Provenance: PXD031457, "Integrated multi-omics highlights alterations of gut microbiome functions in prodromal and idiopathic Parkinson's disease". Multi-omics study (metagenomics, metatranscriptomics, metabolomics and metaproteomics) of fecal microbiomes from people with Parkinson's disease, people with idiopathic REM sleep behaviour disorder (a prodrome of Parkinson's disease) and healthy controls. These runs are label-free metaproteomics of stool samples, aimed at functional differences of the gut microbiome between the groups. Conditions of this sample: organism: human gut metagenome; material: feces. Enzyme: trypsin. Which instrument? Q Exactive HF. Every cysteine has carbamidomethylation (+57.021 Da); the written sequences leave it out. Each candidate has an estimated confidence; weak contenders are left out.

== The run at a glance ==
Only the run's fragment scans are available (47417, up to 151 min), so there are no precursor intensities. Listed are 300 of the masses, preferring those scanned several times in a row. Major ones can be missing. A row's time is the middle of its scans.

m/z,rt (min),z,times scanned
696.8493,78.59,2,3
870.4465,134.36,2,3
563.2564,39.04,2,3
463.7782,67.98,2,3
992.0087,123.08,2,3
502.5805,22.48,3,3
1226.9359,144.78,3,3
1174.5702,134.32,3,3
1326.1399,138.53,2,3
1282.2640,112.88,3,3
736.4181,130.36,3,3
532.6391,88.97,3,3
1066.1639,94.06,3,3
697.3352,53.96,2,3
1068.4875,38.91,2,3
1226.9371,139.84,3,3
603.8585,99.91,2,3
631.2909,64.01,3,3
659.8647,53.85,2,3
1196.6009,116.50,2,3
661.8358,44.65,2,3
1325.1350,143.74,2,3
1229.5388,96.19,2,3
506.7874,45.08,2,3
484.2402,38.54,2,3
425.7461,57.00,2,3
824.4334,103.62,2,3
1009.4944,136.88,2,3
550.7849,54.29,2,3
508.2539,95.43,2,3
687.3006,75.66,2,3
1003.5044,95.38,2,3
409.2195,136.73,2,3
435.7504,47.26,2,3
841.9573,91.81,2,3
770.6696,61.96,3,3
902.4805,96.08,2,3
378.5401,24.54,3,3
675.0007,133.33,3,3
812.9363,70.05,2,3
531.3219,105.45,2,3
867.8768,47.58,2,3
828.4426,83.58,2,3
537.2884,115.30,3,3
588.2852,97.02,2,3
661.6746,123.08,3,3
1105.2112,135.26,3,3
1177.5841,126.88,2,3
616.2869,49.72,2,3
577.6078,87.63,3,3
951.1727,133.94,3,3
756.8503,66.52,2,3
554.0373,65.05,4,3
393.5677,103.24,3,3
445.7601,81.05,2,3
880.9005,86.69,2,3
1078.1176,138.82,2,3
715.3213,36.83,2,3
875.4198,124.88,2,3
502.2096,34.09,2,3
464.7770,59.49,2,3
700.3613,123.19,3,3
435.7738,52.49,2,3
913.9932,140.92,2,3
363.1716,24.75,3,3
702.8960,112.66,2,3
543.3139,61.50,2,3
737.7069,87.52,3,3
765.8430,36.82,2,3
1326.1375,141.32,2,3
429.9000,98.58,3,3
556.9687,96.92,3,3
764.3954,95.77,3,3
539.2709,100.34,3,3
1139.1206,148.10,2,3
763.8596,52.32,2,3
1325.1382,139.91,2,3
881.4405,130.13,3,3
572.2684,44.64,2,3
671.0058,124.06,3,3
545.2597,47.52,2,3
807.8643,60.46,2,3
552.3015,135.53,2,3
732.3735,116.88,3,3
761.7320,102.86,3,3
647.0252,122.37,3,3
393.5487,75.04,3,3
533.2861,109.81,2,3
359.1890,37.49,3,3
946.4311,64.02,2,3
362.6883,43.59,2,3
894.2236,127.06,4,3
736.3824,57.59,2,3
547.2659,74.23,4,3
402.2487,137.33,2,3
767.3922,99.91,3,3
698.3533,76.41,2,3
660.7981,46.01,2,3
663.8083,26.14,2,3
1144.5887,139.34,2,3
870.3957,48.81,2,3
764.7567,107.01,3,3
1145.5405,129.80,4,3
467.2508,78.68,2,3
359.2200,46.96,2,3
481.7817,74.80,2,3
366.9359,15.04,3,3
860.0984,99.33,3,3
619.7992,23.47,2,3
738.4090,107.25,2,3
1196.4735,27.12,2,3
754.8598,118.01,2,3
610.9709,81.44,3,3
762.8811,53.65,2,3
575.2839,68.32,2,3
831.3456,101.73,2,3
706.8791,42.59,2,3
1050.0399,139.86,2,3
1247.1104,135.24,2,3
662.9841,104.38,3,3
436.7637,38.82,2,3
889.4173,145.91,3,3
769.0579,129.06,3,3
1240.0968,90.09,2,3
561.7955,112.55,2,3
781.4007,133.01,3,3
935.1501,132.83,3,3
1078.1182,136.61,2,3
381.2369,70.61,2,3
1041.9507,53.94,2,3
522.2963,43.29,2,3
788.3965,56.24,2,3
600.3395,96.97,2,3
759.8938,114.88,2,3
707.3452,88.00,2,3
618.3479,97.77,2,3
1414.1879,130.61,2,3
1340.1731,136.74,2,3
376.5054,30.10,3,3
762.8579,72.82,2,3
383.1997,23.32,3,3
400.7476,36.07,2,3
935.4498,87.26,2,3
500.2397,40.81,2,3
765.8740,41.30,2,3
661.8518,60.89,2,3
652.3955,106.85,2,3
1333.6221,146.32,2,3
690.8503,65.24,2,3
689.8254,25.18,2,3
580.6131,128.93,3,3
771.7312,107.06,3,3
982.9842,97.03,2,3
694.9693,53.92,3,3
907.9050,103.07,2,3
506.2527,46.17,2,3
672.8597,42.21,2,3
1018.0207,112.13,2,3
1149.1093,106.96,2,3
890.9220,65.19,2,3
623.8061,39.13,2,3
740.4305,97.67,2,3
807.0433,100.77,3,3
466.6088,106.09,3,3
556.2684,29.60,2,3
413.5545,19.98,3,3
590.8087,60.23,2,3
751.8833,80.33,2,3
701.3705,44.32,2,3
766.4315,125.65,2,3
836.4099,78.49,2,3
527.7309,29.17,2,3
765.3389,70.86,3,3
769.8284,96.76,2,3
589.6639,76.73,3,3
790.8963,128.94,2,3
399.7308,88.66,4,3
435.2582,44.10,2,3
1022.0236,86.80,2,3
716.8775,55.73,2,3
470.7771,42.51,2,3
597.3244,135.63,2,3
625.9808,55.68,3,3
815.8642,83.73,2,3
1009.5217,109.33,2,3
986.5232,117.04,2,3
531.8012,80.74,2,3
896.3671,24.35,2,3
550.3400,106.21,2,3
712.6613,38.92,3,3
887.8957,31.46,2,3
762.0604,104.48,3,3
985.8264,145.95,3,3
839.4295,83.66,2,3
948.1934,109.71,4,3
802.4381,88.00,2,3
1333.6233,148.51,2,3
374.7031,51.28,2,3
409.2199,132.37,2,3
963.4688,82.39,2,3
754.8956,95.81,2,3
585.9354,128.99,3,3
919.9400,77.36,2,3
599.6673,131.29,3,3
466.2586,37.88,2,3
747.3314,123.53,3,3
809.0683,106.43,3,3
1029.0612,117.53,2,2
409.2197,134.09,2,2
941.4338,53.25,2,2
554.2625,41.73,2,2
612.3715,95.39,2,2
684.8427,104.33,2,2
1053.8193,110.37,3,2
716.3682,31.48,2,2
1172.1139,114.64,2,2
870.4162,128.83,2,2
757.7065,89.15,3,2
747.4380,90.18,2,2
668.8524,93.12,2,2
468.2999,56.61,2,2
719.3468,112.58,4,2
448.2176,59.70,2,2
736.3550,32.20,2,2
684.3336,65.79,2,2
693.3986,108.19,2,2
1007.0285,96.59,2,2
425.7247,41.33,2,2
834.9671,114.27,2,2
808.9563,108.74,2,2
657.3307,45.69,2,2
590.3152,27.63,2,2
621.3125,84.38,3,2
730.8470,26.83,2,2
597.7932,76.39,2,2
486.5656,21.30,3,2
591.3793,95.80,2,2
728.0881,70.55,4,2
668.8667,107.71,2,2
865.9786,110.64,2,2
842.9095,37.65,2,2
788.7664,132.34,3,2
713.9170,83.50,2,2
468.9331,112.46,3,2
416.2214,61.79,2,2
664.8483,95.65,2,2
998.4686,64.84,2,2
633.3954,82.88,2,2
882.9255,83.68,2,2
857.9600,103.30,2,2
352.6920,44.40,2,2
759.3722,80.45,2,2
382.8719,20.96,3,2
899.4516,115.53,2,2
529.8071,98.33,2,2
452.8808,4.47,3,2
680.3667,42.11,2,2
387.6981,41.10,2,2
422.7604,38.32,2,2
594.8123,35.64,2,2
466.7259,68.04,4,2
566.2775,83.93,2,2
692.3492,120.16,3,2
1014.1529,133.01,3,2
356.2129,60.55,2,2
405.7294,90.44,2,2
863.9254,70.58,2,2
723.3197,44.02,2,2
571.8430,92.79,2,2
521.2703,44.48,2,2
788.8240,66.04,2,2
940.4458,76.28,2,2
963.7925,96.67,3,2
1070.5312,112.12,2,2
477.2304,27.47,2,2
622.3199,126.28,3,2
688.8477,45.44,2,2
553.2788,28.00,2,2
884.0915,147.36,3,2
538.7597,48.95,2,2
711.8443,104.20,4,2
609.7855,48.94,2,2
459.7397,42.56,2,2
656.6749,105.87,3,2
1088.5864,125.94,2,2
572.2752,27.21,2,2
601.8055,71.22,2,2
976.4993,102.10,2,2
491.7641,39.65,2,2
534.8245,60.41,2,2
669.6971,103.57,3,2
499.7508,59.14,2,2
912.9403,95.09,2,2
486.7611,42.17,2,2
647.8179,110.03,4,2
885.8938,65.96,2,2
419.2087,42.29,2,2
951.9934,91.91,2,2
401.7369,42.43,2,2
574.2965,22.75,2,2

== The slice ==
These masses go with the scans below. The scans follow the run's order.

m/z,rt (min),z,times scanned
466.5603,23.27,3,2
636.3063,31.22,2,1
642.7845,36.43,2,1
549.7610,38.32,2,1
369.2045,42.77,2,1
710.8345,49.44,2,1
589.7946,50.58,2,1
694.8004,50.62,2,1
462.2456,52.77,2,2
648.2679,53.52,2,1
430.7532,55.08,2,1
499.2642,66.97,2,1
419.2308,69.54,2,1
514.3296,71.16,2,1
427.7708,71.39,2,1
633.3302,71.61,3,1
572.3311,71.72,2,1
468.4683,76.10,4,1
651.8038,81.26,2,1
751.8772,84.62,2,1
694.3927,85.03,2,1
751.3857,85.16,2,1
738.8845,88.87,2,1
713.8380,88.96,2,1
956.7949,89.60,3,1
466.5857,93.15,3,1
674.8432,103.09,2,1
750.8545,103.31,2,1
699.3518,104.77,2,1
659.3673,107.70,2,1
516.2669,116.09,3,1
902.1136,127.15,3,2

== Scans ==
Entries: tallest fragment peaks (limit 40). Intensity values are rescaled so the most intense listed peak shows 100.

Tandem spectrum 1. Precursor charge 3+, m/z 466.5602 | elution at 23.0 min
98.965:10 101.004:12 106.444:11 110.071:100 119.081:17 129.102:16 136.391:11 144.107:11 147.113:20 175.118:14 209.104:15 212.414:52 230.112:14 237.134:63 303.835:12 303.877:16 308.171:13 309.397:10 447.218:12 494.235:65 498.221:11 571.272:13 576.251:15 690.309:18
Assigned peaks: 110.071 is imm. H, 129.102 is y1-H2O, 147.113 is y1, 209.104 is int(HA), 237.134 is b2, 308.171 is b3, 447.218 is y4, 494.235 is b5, 690.309 is y6
Best hit: VHAGEITNENGEK
Est. probability: 99%

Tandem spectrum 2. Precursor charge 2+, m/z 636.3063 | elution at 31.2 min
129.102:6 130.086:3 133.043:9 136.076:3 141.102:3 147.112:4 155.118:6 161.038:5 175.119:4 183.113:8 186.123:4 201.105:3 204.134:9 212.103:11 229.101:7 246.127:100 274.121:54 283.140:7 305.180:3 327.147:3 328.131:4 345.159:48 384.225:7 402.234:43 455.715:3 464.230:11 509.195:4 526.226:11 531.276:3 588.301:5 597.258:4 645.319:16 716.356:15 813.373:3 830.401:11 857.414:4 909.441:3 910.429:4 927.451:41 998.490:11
Assigned peaks: 129.102 is y1-H2O, 130.086 is y1-NH3, 133.043 is a1, 147.112 is y1, 186.123 is y2-H2O, 204.134 is y2, 212.103 is int(PN), 246.127 is a2, 274.121 is b2, 283.140 is int(APN), 305.180 is y3, 327.147 is b3-H2O, 345.159 is b3, 384.225 is y4-H2O, 402.234 is y4, 455.715 is y10-NH3++, 464.230 is y10++, 526.226 is int(PNAGGE), 531.276 is y5, 588.301 is y6, 645.319 is y7, 716.356 is y8, 813.373 is y9-NH3, 830.401 is y9, 909.441 is y10-H2O, 910.429 is y10-NH3, 927.451 is y10, 998.490 is y11
Best hit: CLAPNAGGEPTGK
Est. probability: 99%

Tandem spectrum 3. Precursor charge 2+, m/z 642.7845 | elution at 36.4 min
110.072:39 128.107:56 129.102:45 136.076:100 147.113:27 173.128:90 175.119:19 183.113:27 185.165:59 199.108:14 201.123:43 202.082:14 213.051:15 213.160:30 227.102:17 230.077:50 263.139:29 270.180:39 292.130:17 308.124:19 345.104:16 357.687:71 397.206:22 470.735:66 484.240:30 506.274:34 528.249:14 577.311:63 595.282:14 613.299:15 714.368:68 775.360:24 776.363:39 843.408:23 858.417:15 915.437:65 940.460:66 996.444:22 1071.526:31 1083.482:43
Assigned peaks: 110.072 is imm. H, 202.082 is a2, 213.051 is b2-NH3, 230.077 is b2, 263.139 is y2, 345.104 is b3, 357.687 is y6++, 470.735 is y8++, 506.274 is y4, 528.249 is y9++, 577.311 is y5, 714.368 is y6, 843.408 is y7, 940.460 is y8
Best hit: NDDPEHASRPF
Est. probability: 99%

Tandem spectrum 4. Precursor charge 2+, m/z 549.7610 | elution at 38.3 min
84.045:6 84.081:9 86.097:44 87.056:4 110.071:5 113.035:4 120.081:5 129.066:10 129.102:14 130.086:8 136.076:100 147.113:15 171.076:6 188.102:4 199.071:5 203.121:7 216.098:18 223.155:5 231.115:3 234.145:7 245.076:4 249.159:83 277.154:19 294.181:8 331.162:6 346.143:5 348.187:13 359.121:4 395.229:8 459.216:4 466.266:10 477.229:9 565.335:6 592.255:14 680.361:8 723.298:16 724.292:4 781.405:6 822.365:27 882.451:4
Assigned peaks: 84.045 is imm. E-H2O, 84.081 is imm. K-NH3, 86.097 is imm. L/I, 87.056 is imm. N, 129.102 is y1-H2O, 130.086 is y1-NH3, 136.076 is imm. Y, 147.113 is y1, 203.121 is int(VM-CO), 231.115 is int(VM), 234.145 is y2, 245.076 is int(DE), 249.159 is a2, 277.154 is b2, 331.162 is y3-NH3, 346.143 is int(VMD), 348.187 is y3, 359.121 is int(DEN), 459.216 is y4-H2O, 477.229 is y4, 592.255 is y5, 723.298 is y6, 822.365 is y7
Best hit: YIVMDENSK
Est. probability: 99%

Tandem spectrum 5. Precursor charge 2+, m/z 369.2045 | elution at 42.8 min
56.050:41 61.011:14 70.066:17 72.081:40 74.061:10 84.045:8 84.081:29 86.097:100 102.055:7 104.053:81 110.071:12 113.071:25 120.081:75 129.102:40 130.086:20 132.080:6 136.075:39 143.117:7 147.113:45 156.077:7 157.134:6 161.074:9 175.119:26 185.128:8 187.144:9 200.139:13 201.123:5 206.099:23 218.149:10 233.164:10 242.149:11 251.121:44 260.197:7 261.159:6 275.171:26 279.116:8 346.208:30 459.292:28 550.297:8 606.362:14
Assigned peaks: 84.081 is imm. K-NH3, 86.097 is imm. L/I, 104.053 is imm. M, 120.081 is imm. F, 129.102 is y1-H2O, 130.086 is y1-NH3, 147.113 is y1, 157.134 is int(LA-CO), 185.128 is int(LA), 200.139 is y2-H2O, 201.123 is y2-NH3, 218.149 is y2, 233.164 is int(FL-CO), 242.149 is int(LAG), 251.121 is a2, 261.159 is int(FL), 275.171 is y3, 279.116 is b2, 346.208 is y4, 459.292 is y5, 606.362 is y6
Best hit: MFLAGAK
Est. probability: 99%

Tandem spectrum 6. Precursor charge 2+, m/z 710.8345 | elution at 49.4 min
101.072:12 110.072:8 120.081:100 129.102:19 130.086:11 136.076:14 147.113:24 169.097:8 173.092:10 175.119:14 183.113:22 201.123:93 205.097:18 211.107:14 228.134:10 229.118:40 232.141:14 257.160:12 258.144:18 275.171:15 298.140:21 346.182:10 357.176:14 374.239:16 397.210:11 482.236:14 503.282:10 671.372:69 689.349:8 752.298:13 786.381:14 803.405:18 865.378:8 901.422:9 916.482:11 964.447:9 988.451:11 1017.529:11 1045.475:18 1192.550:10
Assigned peaks: 101.072 is imm. Q, 120.081 is imm. F, 129.102 is y1-H2O, 130.086 is y1-NH3, 147.113 is y1, 169.097 is int(PA), 201.123 is a2, 205.097 is int(FG), 211.107 is b2-H2O, 228.134 is int(VQ), 229.118 is b2, 257.160 is y2-H2O, 258.144 is y2-NH3, 275.171 is y2, 298.140 is int(PAE), 357.176 is int(EVQ), 374.239 is y3, 397.210 is int(PAEV), 503.282 is y4, 671.372 is y6, 901.422 is y8, 988.451 is y9, 1045.475 is y10, 1192.550 is y11
Best hit: EVFGSDDPAEVQK
Est. probability: 99%

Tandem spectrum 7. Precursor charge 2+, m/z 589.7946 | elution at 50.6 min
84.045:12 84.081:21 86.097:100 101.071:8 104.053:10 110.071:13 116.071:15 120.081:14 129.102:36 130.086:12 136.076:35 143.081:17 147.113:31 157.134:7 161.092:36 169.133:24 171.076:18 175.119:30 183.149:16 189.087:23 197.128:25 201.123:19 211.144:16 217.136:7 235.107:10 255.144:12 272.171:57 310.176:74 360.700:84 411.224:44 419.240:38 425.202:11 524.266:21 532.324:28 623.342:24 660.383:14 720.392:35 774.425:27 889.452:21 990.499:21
Assigned peaks: 84.045 is imm. Q-NH3, 86.097 is imm. L/I, 101.071 is imm. Q, 120.081 is imm. F, 161.092 is a2, 171.076 is b2-H2O, 175.119 is y1, 189.087 is b2, 255.144 is y2-NH3, 272.171 is y2, 419.240 is y3, 532.324 is y4, 660.383 is y5, 774.425 is y6, 889.452 is y7, 990.499 is y8
Best hit: TSTDNQLFPR
Est. probability: 99%

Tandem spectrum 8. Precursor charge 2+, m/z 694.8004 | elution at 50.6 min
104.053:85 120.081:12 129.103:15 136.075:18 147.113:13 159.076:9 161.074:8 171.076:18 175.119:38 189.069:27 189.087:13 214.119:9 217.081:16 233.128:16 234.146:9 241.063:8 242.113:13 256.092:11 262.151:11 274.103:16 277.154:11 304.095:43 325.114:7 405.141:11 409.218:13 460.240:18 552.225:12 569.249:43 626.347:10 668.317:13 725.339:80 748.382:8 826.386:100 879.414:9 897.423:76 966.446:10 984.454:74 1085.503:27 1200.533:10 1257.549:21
Assigned peaks: 104.053 is imm. M, 120.081 is imm. F, 159.076 is int(SA), 161.074 is a2, 171.076 is int(TS-H2O), 175.119 is y1, 189.069 is b2, 189.087 is int(TS), 217.081 is int(DT), 256.092 is int(GDT-H2O), 262.151 is y2, 274.103 is int(GDT), 304.095 is b3, 405.141 is b4, 409.218 is y3, 552.225 is y4-NH3, 569.249 is y4, 668.317 is y5, 725.339 is y6, 826.386 is y7, 879.414 is y8-H2O, 897.423 is y8, 966.446 is y9-H2O, 984.454 is y9, 1085.503 is y10, 1200.533 is y11, 1257.549 is y12
Best hit: MGDTSATGVCFSR
Est. probability: 99%

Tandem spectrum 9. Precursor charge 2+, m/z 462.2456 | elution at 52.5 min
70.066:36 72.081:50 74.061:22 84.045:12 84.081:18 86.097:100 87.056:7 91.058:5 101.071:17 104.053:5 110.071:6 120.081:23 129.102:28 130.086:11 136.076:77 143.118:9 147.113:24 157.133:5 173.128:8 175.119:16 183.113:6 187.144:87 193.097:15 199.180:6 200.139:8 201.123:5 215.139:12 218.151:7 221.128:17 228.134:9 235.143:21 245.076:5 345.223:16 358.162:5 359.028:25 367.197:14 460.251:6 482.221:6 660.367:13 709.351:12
Assigned peaks: 74.061 is a1, 84.081 is imm. K-NH3, 86.097 is imm. L/I, 87.056 is imm. N, 129.102 is y1-H2O, 130.086 is y1-NH3, 136.076 is imm. Y, 147.113 is y1, 187.144 is a2, 200.139 is int(LN-CO), 215.139 is b2, 228.134 is int(LN), 367.197 is y3, 482.221 is y4, 709.351 is y6
Best hit: TLNLDGYK
Est. probability: 60%
Also possible: anything else 40%

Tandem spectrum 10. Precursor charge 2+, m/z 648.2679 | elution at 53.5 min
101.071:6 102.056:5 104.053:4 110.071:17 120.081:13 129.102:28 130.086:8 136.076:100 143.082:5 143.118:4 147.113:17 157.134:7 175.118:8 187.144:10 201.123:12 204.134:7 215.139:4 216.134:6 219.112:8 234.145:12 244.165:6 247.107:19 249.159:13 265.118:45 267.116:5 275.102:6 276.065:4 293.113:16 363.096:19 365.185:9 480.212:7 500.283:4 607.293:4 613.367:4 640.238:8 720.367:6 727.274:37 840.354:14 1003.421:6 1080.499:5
Assigned peaks: 102.056 is a1, 104.053 is imm. M, 129.102 is y1-H2O, 130.086 is y1-NH3, 136.076 is imm. Y, 147.113 is y1, 201.123 is int(IS), 216.134 is y2-H2O, 234.145 is y2, 265.118 is a2, 275.102 is b2-H2O, 276.065 is int(CD), 293.113 is b2, 363.096 is int(SCD), 365.185 is y3, 480.212 is y4, 640.238 is y5, 727.274 is y6, 840.354 is y7, 1003.421 is y8
Best hit: EYYISCDMSK
Est. probability: 99%

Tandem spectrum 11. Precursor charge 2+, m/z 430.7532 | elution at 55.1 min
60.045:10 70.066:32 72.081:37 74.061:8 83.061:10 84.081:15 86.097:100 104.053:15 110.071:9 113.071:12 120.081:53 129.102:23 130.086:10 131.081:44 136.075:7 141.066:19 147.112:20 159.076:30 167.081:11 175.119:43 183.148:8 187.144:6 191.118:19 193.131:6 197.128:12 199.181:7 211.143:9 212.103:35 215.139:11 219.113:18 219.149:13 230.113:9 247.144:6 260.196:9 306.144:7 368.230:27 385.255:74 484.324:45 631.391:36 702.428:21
Assigned peaks: 60.045 is imm. S, 70.066 is imm. P, 72.081 is imm. V, 86.097 is imm. L/I, 120.081 is imm. F, 131.081 is a2, 141.066 is b2-H2O, 159.076 is b2, 175.119 is y1, 183.148 is int(PL-CO), 191.118 is int(AF-CO), 197.128 is int(VP), 211.143 is int(PL), 212.103 is b3-H2O, 219.113 is int(AF), 219.149 is int(FV-CO), 230.113 is b3, 247.144 is int(FV), 306.144 is int(SAF), 368.230 is y3-NH3, 385.255 is y3, 484.324 is y4, 631.391 is y5, 702.428 is y6
Best hit: ASAFVPLR
Est. probability: 99%

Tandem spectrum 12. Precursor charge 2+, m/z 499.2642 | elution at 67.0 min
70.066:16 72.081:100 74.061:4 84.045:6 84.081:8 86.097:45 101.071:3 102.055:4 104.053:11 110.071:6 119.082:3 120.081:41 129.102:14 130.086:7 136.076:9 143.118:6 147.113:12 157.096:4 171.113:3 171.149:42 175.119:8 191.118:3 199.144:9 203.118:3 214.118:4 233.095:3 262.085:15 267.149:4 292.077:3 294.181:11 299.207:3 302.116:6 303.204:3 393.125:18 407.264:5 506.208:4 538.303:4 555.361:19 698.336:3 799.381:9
Assigned peaks: 72.081 is imm. V, 74.061 is imm. T, 84.081 is imm. K-NH3, 86.097 is imm. L/I, 104.053 is imm. M, 120.081 is imm. F, 129.102 is y1-H2O, 130.086 is y1-NH3, 147.113 is y1, 171.149 is a2, 199.144 is b2, 262.085 is int(TC), 292.077 is int(CM), 294.181 is y2, 393.125 is int(TCM), 407.264 is y3, 506.208 is int(TCMI), 538.303 is y4, 698.336 is y5, 799.381 is y6
Best hit: VVTCMIFK
Est. probability: 99%

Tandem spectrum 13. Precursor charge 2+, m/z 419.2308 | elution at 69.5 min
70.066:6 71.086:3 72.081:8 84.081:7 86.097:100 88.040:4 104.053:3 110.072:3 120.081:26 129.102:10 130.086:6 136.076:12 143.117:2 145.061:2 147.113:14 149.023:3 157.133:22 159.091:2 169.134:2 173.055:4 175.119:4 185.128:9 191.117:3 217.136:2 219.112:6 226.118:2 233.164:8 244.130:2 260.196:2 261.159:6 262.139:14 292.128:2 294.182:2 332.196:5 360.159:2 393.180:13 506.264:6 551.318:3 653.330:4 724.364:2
Assigned peaks: 84.081 is imm. K-NH3, 86.097 is imm. L/I, 88.040 is imm. D, 104.053 is imm. M, 120.081 is imm. F, 129.102 is y1-H2O, 130.086 is y1-NH3, 147.113 is y1, 157.133 is a2, 185.128 is b2, 191.117 is int(AF-CO), 219.112 is int(AF), 233.164 is int(FI-CO), 244.130 is y2-H2O, 261.159 is int(FI), 262.139 is y2, 332.196 is b3, 360.159 is int(IMD), 393.180 is y3, 506.264 is y4, 653.330 is y5, 724.364 is y6
Best hit: LAFIMDK
Est. probability: 65%
Also possible: LAFLMDK 35%

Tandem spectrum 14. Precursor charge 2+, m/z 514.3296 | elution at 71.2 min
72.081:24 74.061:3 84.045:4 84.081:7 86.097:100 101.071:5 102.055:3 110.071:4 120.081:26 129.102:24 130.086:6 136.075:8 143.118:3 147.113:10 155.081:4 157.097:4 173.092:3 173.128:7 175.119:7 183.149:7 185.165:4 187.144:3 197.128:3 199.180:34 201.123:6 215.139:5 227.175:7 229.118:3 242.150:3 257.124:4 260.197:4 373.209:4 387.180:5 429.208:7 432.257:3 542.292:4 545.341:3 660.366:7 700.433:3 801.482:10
Assigned peaks: 74.061 is imm. T, 84.045 is imm. Q-NH3, 84.081 is imm. K-NH3, 86.097 is imm. L/I, 101.071 is imm. Q, 129.102 is y1-H2O, 130.086 is y1-NH3, 147.113 is y1, 155.081 is int(TA-H2O), 173.092 is int(TA), 187.144 is int(IT-CO), 197.128 is int(IT-H2O), 199.180 is a2, 215.139 is int(IT), 227.175 is b2, 242.150 is int(QI), 257.124 is int(QQ), 260.197 is y2, 429.208 is int(TAQQ), 700.433 is y6, 801.482 is y7
Best hit: LITAQQILK
Est. probability: 95%

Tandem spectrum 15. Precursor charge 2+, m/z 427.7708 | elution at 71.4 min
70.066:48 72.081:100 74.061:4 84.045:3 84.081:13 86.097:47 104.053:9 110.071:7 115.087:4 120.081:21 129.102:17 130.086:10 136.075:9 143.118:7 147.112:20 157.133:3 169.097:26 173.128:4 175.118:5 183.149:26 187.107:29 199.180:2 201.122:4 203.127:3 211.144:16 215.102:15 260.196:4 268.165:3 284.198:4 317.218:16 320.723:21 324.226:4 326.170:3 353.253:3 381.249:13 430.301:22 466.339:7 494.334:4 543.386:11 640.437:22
Assigned peaks: 70.066 is imm. P, 72.081 is imm. V, 84.081 is imm. K-NH3, 86.097 is imm. L/I, 129.102 is y1-H2O, 130.086 is y1-NH3, 147.112 is y1, 183.149 is int(PL-CO), 187.107 is a2, 211.144 is int(PL), 215.102 is b2, 260.196 is y2, 284.198 is int(LIG), 317.218 is y3, 320.723 is y6++, 324.226 is int(PLI), 326.170 is int(DPL), 381.249 is int(PLIG), 430.301 is y4, 494.334 is int(PLIGL), 543.386 is y5, 640.437 is y6
Best hit: VDPLIGLK
Est. probability: 99%

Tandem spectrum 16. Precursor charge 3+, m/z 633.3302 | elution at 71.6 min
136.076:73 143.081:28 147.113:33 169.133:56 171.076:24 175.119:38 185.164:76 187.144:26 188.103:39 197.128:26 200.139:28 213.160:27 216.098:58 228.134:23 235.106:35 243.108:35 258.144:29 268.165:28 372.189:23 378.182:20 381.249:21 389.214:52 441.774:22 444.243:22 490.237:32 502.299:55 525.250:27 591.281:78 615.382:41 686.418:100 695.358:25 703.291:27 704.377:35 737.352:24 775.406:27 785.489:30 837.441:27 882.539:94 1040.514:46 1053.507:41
Assigned peaks: 147.113 is y1, 188.103 is a2, 216.098 is b2, 258.144 is y2-NH3, 268.165 is int(PVA), 372.189 is y3-NH3, 381.249 is int(PVAL), 389.214 is y3, 441.774 is y8++, 502.299 is y4, 615.382 is y5, 686.418 is y6, 785.489 is y7, 882.539 is y8
Best hit: NTTNSNAAQNPVALLNQK
Est. probability: 99%

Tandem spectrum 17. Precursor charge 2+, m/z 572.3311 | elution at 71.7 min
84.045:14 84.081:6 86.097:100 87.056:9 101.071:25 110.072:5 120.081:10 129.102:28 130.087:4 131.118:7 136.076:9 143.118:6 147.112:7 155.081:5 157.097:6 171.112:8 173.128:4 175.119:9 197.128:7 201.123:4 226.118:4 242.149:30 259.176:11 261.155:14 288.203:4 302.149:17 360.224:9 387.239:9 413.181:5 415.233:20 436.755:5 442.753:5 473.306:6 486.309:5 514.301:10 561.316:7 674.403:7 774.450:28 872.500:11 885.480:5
Assigned peaks: 84.045 is imm. Q-NH3, 84.081 is imm. K-NH3, 86.097 is imm. L/I, 87.056 is imm. N, 101.071 is a2, 120.081 is imm. F, 129.102 is y1-H2O, 130.087 is y1-NH3, 143.118 is int(GL-CO), 147.112 is y1, 155.081 is int(PG), 171.112 is int(GL), 226.118 is int(QP), 242.149 is b3, 261.155 is y2, 302.149 is int(PGF), 360.224 is y3, 415.233 is int(PGFL), 473.306 is y4, 514.301 is int(PGFLV), 774.450 is y7, 885.480 is y8-NH3
Best hit: AGLQPGFLVNK
Est. probability: 99%

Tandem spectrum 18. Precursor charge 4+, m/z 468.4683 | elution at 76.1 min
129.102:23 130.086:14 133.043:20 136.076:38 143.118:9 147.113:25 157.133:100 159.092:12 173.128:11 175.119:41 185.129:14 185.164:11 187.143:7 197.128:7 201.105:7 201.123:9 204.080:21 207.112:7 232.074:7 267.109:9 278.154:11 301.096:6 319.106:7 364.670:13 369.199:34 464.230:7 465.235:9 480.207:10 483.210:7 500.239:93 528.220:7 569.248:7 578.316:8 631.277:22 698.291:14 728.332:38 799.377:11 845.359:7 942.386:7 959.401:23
Assigned peaks: 133.043 is imm. C(cam), 157.133 is a2, 173.128 is int(SL-CO), 175.119 is y1, 185.129 is b2, 201.123 is int(SL), 204.080 is int(CA-CO), 232.074 is int(CA), 267.109 is int(HE), 301.096 is int(CAS-H2O), 319.106 is int(CAS), 364.670 is y6++, 369.199 is y3, 483.210 is y4-NH3, 500.239 is y4, 528.220 is int(HEFN), 631.277 is y5, 728.332 is y6
Best hit: AICASLHEFNPMMGHR
Est. probability: 90%

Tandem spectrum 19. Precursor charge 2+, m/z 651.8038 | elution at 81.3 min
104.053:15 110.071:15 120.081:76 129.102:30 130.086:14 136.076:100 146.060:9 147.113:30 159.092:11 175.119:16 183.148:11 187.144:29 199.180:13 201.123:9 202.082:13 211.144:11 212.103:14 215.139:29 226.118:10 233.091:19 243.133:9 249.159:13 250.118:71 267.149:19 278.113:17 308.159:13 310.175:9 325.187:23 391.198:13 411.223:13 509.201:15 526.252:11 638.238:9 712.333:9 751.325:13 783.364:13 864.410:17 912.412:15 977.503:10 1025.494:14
Assigned peaks: 129.102 is y1-H2O, 130.086 is y1-NH3, 136.076 is imm. Y, 147.113 is y1, 159.092 is imm. W, 215.139 is int(LE-CO), 243.133 is int(LE), 250.118 is a2, 278.113 is b2, 310.175 is y2, 391.198 is b3, 411.223 is y3, 526.252 is y4, 712.333 is y5, 783.364 is y6, 912.412 is y7, 1025.494 is y8
Best hit: NYLEAWDTYK
Est. probability: 99%

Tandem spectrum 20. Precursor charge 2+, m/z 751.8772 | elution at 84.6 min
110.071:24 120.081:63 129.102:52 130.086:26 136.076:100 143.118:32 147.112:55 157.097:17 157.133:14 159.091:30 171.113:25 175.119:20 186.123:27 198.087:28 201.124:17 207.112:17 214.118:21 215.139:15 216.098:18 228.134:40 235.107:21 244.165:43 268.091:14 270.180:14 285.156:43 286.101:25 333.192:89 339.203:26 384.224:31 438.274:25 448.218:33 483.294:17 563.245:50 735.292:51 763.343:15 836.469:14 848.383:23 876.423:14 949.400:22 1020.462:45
Assigned peaks: 129.102 is a2, 130.086 is y1-NH3, 143.118 is int(GL-CO), 147.112 is y1, 157.097 is b2, 159.091 is imm. W, 171.113 is int(GL), 186.123 is int(NV-CO), 214.118 is int(NV), 215.139 is int(TI), 228.134 is int(LN), 270.180 is b3, 285.156 is int(GLN), 333.192 is y2, 384.224 is b4, 448.218 is y3, 483.294 is b5, 563.245 is y4, 735.292 is y6, 848.383 is y7, 1020.462 is y9
Best hit: VGLNVATIGDN[Deamidated]DWK
Est. probability: 99%

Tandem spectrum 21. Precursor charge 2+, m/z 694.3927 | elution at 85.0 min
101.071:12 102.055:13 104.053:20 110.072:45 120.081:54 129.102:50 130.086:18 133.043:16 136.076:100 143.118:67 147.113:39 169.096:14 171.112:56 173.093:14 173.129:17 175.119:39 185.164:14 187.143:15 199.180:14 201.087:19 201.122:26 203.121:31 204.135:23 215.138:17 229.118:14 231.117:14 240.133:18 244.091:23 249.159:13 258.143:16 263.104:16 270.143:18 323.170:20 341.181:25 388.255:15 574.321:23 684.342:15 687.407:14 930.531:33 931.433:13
Assigned peaks: 102.055 is imm. E, 129.102 is y1-H2O, 130.086 is y1-NH3, 143.118 is a2, 147.113 is y1, 171.112 is b2, 204.135 is y2, 240.133 is b3-H2O, 258.143 is b3, 341.181 is b4-H2O, 388.255 is y4, 574.321 is y6, 687.407 is y7, 930.531 is y10
Best hit: AVSTVSGVLGEAIGK
Est. probability: 99%

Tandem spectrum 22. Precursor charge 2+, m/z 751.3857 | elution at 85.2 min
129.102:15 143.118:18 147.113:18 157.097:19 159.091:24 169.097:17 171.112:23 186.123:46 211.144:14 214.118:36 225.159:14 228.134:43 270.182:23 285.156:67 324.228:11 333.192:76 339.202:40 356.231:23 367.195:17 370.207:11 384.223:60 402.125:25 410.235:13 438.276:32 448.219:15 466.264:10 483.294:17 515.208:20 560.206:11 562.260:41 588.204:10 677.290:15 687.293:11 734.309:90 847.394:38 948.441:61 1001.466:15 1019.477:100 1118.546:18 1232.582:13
Against scan 20, the neutral mass is about 0.98 Da lighter. Shared peaks include that scan's b2, b3, b4, b5, y1, y2 and y3. Moved by the same mass: scan 20's y4 to 562.260, y6 to 734.309, y7 to 847.394, y9 to 1019.477.
Assigned peaks: 129.102 is a2, 143.118 is int(GL-CO), 147.113 is y1, 157.097 is b2, 159.091 is imm. W, 171.112 is int(GL), 186.123 is int(NV-CO), 214.118 is int(NV), 228.134 is int(LN), 270.182 is b3, 285.156 is int(GLN), 333.192 is y2, 356.231 is a4, 367.195 is b4-NH3, 384.223 is b4, 402.125 is int(GDND), 448.219 is y3, 466.264 is b5-NH3, 483.294 is b5, 562.260 is y4, 677.290 is y5, 734.309 is y6, 847.394 is y7, 948.441 is y8, 1001.466 is y9-H2O, 1019.477 is y9, 1118.546 is y10, 1232.582 is y11
Best hit: VGLNVATIGDNDWK
Est. probability: 99%

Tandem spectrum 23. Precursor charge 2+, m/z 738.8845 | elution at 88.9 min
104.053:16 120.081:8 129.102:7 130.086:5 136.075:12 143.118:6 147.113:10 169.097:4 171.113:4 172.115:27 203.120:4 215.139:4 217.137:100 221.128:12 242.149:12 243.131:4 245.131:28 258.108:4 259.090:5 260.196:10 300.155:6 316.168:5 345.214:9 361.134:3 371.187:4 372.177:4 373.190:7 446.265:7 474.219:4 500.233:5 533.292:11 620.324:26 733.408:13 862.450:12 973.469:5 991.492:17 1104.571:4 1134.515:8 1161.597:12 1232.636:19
Assigned peaks: 104.053 is imm. M, 129.102 is y1-H2O, 130.086 is y1-NH3, 143.118 is int(GL-CO), 147.113 is y1, 171.113 is int(GL), 215.139 is int(LE-CO), 217.137 is a2, 242.149 is int(IAG), 243.131 is int(LE), 245.131 is b2, 259.090 is int(EE), 260.196 is y2, 300.155 is int(GLE), 316.168 is b3, 361.134 is int(SSGE), 372.177 is int(LEE), 373.190 is b4, 533.292 is y5, 620.324 is y6, 733.408 is y7, 862.450 is y8, 991.492 is y9, 1104.571 is y10, 1161.597 is y11, 1232.636 is y12
Best hit: MIAGLEEISSGELK
Est. probability: 99%

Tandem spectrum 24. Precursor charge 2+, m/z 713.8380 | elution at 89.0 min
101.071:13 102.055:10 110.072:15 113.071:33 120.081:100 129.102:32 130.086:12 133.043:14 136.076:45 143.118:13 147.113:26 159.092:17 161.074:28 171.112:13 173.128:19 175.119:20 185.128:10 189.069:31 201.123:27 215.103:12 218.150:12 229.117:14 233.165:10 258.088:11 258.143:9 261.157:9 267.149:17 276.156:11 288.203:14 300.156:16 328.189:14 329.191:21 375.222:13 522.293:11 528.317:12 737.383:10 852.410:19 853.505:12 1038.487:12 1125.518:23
Assigned peaks: 102.055 is imm. E, 120.081 is imm. F, 129.102 is y1-H2O, 130.086 is y1-NH3, 147.113 is y1, 159.092 is imm. W, 161.074 is a2, 173.128 is int(IS-CO), 189.069 is b2, 201.123 is int(IS), 229.117 is int(VE), 258.143 is y2-H2O, 276.156 is y2, 375.222 is y3, 522.293 is y4, 737.383 is y6, 852.410 is y7, 1038.487 is y8, 1125.518 is y9
Best hit: GMISWDNTFVEK
Est. probability: 99%

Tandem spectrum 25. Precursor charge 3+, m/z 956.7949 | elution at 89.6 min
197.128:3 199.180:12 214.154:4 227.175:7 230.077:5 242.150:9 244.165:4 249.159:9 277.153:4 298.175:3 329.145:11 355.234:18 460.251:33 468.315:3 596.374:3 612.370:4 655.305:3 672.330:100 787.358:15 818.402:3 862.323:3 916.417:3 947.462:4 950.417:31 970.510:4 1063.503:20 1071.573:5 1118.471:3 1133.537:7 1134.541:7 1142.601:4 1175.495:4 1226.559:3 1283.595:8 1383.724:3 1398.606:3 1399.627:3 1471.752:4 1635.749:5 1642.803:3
Assigned peaks: 197.128 is int(PV), 199.180 is a2, 214.154 is int(LQ-CO), 227.175 is b2, 242.150 is int(LQ), 249.159 is int(YI-CO), 277.153 is int(YI), 298.175 is int(PVT), 355.234 is b3, 460.251 is y4, 468.315 is b4, 596.374 is b6, 655.305 is y6-NH3, 672.330 is y6, 787.358 is y7, 950.417 is y8, 1063.503 is y9, 1226.559 is y10, 1283.595 is y11, 1383.724 is b13, 1398.606 is y12, 1642.803 is b16
Best hit: LLQLGAKPVTCSDSDGYIYDPDGIDR
Est. probability: 50%
Also possible: LIQLGAKPVTCSDSDGYIYDPDGIDR 50%

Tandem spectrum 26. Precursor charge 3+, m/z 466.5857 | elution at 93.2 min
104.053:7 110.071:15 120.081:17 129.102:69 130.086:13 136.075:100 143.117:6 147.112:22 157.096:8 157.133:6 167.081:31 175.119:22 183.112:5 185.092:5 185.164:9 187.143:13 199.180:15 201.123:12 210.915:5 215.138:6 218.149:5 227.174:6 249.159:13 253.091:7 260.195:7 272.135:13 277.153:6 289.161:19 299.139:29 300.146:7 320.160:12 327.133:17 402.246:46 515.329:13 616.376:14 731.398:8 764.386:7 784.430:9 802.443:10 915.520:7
Assigned peaks: 129.102 is a2, 136.075 is imm. Y, 157.096 is b2, 175.119 is y1, 187.143 is int(TL-CO), 199.180 is int(LI-CO), 215.138 is int(TL), 227.174 is int(LI), 249.159 is int(YI-CO), 272.135 is y2-NH3, 277.153 is int(YI), 289.161 is y2, 299.139 is int(YY-CO), 320.160 is b3, 327.133 is int(YY), 402.246 is y3, 515.329 is y4, 616.376 is y5, 731.398 is y6, 784.430 is y7-H2O, 802.443 is y7, 915.520 is y8
Best hit: GVYYIADTLINR
Est. probability: 99%

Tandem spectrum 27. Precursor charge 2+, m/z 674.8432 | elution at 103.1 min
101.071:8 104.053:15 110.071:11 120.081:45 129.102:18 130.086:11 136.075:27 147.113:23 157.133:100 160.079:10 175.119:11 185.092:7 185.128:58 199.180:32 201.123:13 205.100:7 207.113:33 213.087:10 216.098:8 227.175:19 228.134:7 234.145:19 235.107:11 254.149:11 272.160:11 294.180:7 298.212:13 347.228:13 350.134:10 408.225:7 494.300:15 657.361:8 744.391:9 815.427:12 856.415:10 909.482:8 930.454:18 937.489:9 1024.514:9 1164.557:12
Assigned peaks: 120.081 is imm. F, 129.102 is y1-H2O, 130.086 is y1-NH3, 136.075 is imm. Y, 147.113 is y1, 157.133 is a2, 185.128 is b2, 201.123 is int(LS), 207.113 is int(SF-CO), 234.145 is y2, 235.107 is int(SF), 254.149 is b3-H2O, 272.160 is b3, 347.228 is y3, 350.134 is int(SFD), 494.300 is y4, 657.361 is y5, 744.391 is y6, 815.427 is y7, 930.454 is y8, 1164.557 is y10
Best hit: ALSFDASYFLSK
Est. probability: 99%

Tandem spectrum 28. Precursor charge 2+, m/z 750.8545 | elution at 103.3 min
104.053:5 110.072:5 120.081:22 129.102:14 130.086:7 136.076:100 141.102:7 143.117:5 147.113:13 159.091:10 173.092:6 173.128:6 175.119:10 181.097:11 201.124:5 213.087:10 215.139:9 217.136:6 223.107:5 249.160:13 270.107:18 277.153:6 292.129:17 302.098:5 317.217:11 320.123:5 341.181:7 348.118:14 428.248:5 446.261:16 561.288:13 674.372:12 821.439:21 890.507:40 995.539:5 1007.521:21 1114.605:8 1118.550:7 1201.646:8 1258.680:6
Assigned peaks: 120.081 is imm. F, 129.102 is y1-H2O, 130.086 is y1-NH3, 136.076 is imm. Y, 147.113 is y1, 159.091 is imm. W, 292.129 is int(YQ), 302.098 is int(DEG), 317.217 is y3, 348.118 is b3-H2O, 428.248 is y4-H2O, 446.261 is y4, 561.288 is y5, 674.372 is y6, 821.439 is y7, 1007.521 is y8, 1118.550 is y9-NH3
Best hit: DSYQWFLDEGLK
Est. probability: 99%

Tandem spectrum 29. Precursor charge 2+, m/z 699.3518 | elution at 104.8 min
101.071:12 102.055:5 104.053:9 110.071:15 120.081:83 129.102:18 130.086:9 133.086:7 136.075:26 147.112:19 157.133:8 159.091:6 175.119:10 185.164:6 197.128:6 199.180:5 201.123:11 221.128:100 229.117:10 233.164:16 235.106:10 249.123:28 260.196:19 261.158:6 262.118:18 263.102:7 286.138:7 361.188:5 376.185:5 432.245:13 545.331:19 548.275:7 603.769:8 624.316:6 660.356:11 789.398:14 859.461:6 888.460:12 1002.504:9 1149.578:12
Assigned peaks: 102.055 is imm. E, 120.081 is imm. F, 129.102 is y1-H2O, 130.086 is y1-NH3, 147.112 is y1, 201.123 is int(VE-CO), 221.128 is a2, 229.117 is int(VE), 249.123 is b2, 260.196 is y2, 262.118 is int(FN), 286.138 is int(DLG), 361.188 is int(FNV), 432.245 is y4, 545.331 is y5, 660.356 is y6, 789.398 is y7, 888.460 is y8, 1002.504 is y9, 1149.578 is y10
Best hit: TFFNVEDLGDLK
Est. probability: 99%

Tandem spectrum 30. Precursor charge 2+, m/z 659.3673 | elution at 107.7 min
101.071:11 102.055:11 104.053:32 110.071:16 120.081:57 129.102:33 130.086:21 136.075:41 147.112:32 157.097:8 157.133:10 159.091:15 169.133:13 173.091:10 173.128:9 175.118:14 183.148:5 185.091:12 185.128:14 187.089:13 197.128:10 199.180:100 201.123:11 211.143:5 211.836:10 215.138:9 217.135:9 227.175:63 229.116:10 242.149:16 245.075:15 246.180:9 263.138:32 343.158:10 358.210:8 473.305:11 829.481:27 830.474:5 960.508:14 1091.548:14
Assigned peaks: 104.053 is imm. M, 129.102 is y1-H2O, 130.086 is y1-NH3, 147.112 is y1, 157.133 is int(AL-CO), 185.128 is int(AL), 199.180 is a2, 201.123 is int(LD-CO), 227.175 is b2, 229.116 is int(LD), 242.149 is int(GAL), 246.180 is y2, 343.158 is int(LDN), 358.210 is b3, 473.305 is y4, 829.481 is y8, 960.508 is y9, 1091.548 is y10
Best hit: IIMMGALDNLVK
Est. probability: 99%

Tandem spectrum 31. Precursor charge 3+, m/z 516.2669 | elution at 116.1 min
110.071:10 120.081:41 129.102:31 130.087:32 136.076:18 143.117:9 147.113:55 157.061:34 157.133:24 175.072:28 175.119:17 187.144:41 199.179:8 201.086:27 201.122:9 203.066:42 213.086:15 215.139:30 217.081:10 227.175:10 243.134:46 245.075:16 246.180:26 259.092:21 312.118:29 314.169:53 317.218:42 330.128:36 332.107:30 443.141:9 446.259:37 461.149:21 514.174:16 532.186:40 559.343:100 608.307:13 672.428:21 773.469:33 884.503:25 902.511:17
Assigned peaks: 129.102 is y1-H2O, 130.087 is y1-NH3, 147.113 is y1, 175.072 is a2, 187.144 is int(TI-CO), 199.179 is int(IL-CO), 201.086 is int(EA), 203.066 is b2, 215.139 is int(TI), 217.081 is int(DE-CO), 227.175 is int(IL), 243.134 is int(IE), 245.075 is int(DE), 246.180 is y2, 259.092 is int(EE), 312.118 is int(EEA-H2O), 314.169 is int(EAI), 317.218 is y3, 330.128 is int(EEA), 332.107 is b3, 443.141 is b4-H2O, 446.259 is y4, 461.149 is b4, 514.174 is b5-H2O, 532.186 is b5, 559.343 is y5, 672.428 is y6, 773.469 is y7, 884.503 is y8-H2O, 902.511 is y8
Best hit: SDEEAIETILEAVK
Est. probability: 99%

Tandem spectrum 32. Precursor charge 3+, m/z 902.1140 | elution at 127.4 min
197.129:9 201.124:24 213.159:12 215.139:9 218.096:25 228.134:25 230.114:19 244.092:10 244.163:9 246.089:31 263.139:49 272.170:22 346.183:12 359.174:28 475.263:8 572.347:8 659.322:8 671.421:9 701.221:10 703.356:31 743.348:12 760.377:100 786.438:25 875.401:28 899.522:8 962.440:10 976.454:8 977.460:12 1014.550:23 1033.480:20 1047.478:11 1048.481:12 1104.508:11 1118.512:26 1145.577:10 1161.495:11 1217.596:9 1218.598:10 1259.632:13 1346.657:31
Assigned peaks: nothing assigned
Best hit: no reliable match

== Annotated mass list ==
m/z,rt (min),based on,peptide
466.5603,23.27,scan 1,VHAGEITNENGEK
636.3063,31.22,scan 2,CLAPNAGGEPTGK
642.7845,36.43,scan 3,NDDPEHASRPF
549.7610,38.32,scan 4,YIVMDENSK
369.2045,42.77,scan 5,MFLAGAK
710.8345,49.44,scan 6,EVFGSDDPAEVQK
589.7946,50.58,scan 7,TSTDNQLFPR
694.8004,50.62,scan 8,MGDTSATGVCFSR
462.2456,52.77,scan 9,TLNLDGYK (uncertain)
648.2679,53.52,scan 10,EYYISCDMSK
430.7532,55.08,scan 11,ASAFVPLR
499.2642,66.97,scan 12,VVTCMIFK
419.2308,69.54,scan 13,LAFIMDK (I or L uncertain)
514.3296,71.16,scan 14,LITAQQILK
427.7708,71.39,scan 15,VDPLIGLK
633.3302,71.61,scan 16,NTTNSNAAQNPVALLNQK
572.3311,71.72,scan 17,AGLQPGFLVNK
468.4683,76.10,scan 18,AICASLHEFNPMMGHR
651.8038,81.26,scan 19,NYLEAWDTYK
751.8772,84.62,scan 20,VGLNVATIGDN[Deamidated]DWK
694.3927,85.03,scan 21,AVSTVSGVLGEAIGK
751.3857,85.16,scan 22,VGLNVATIGDNDWK
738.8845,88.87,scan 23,MIAGLEEISSGELK
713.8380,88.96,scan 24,GMISWDNTFVEK
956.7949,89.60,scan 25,LLQLGAKPVTCSDSDGYIYDPDGIDR (I or L uncertain)
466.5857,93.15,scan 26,GVYYIADTLINR
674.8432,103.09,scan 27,ALSFDASYFLSK
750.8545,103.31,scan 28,DSYQWFLDEGLK
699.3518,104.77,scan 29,TFFNVEDLGDLK
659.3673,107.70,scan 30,IIMMGALDNLVK
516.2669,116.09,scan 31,SDEEAIETILEAVK
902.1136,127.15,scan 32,unassigned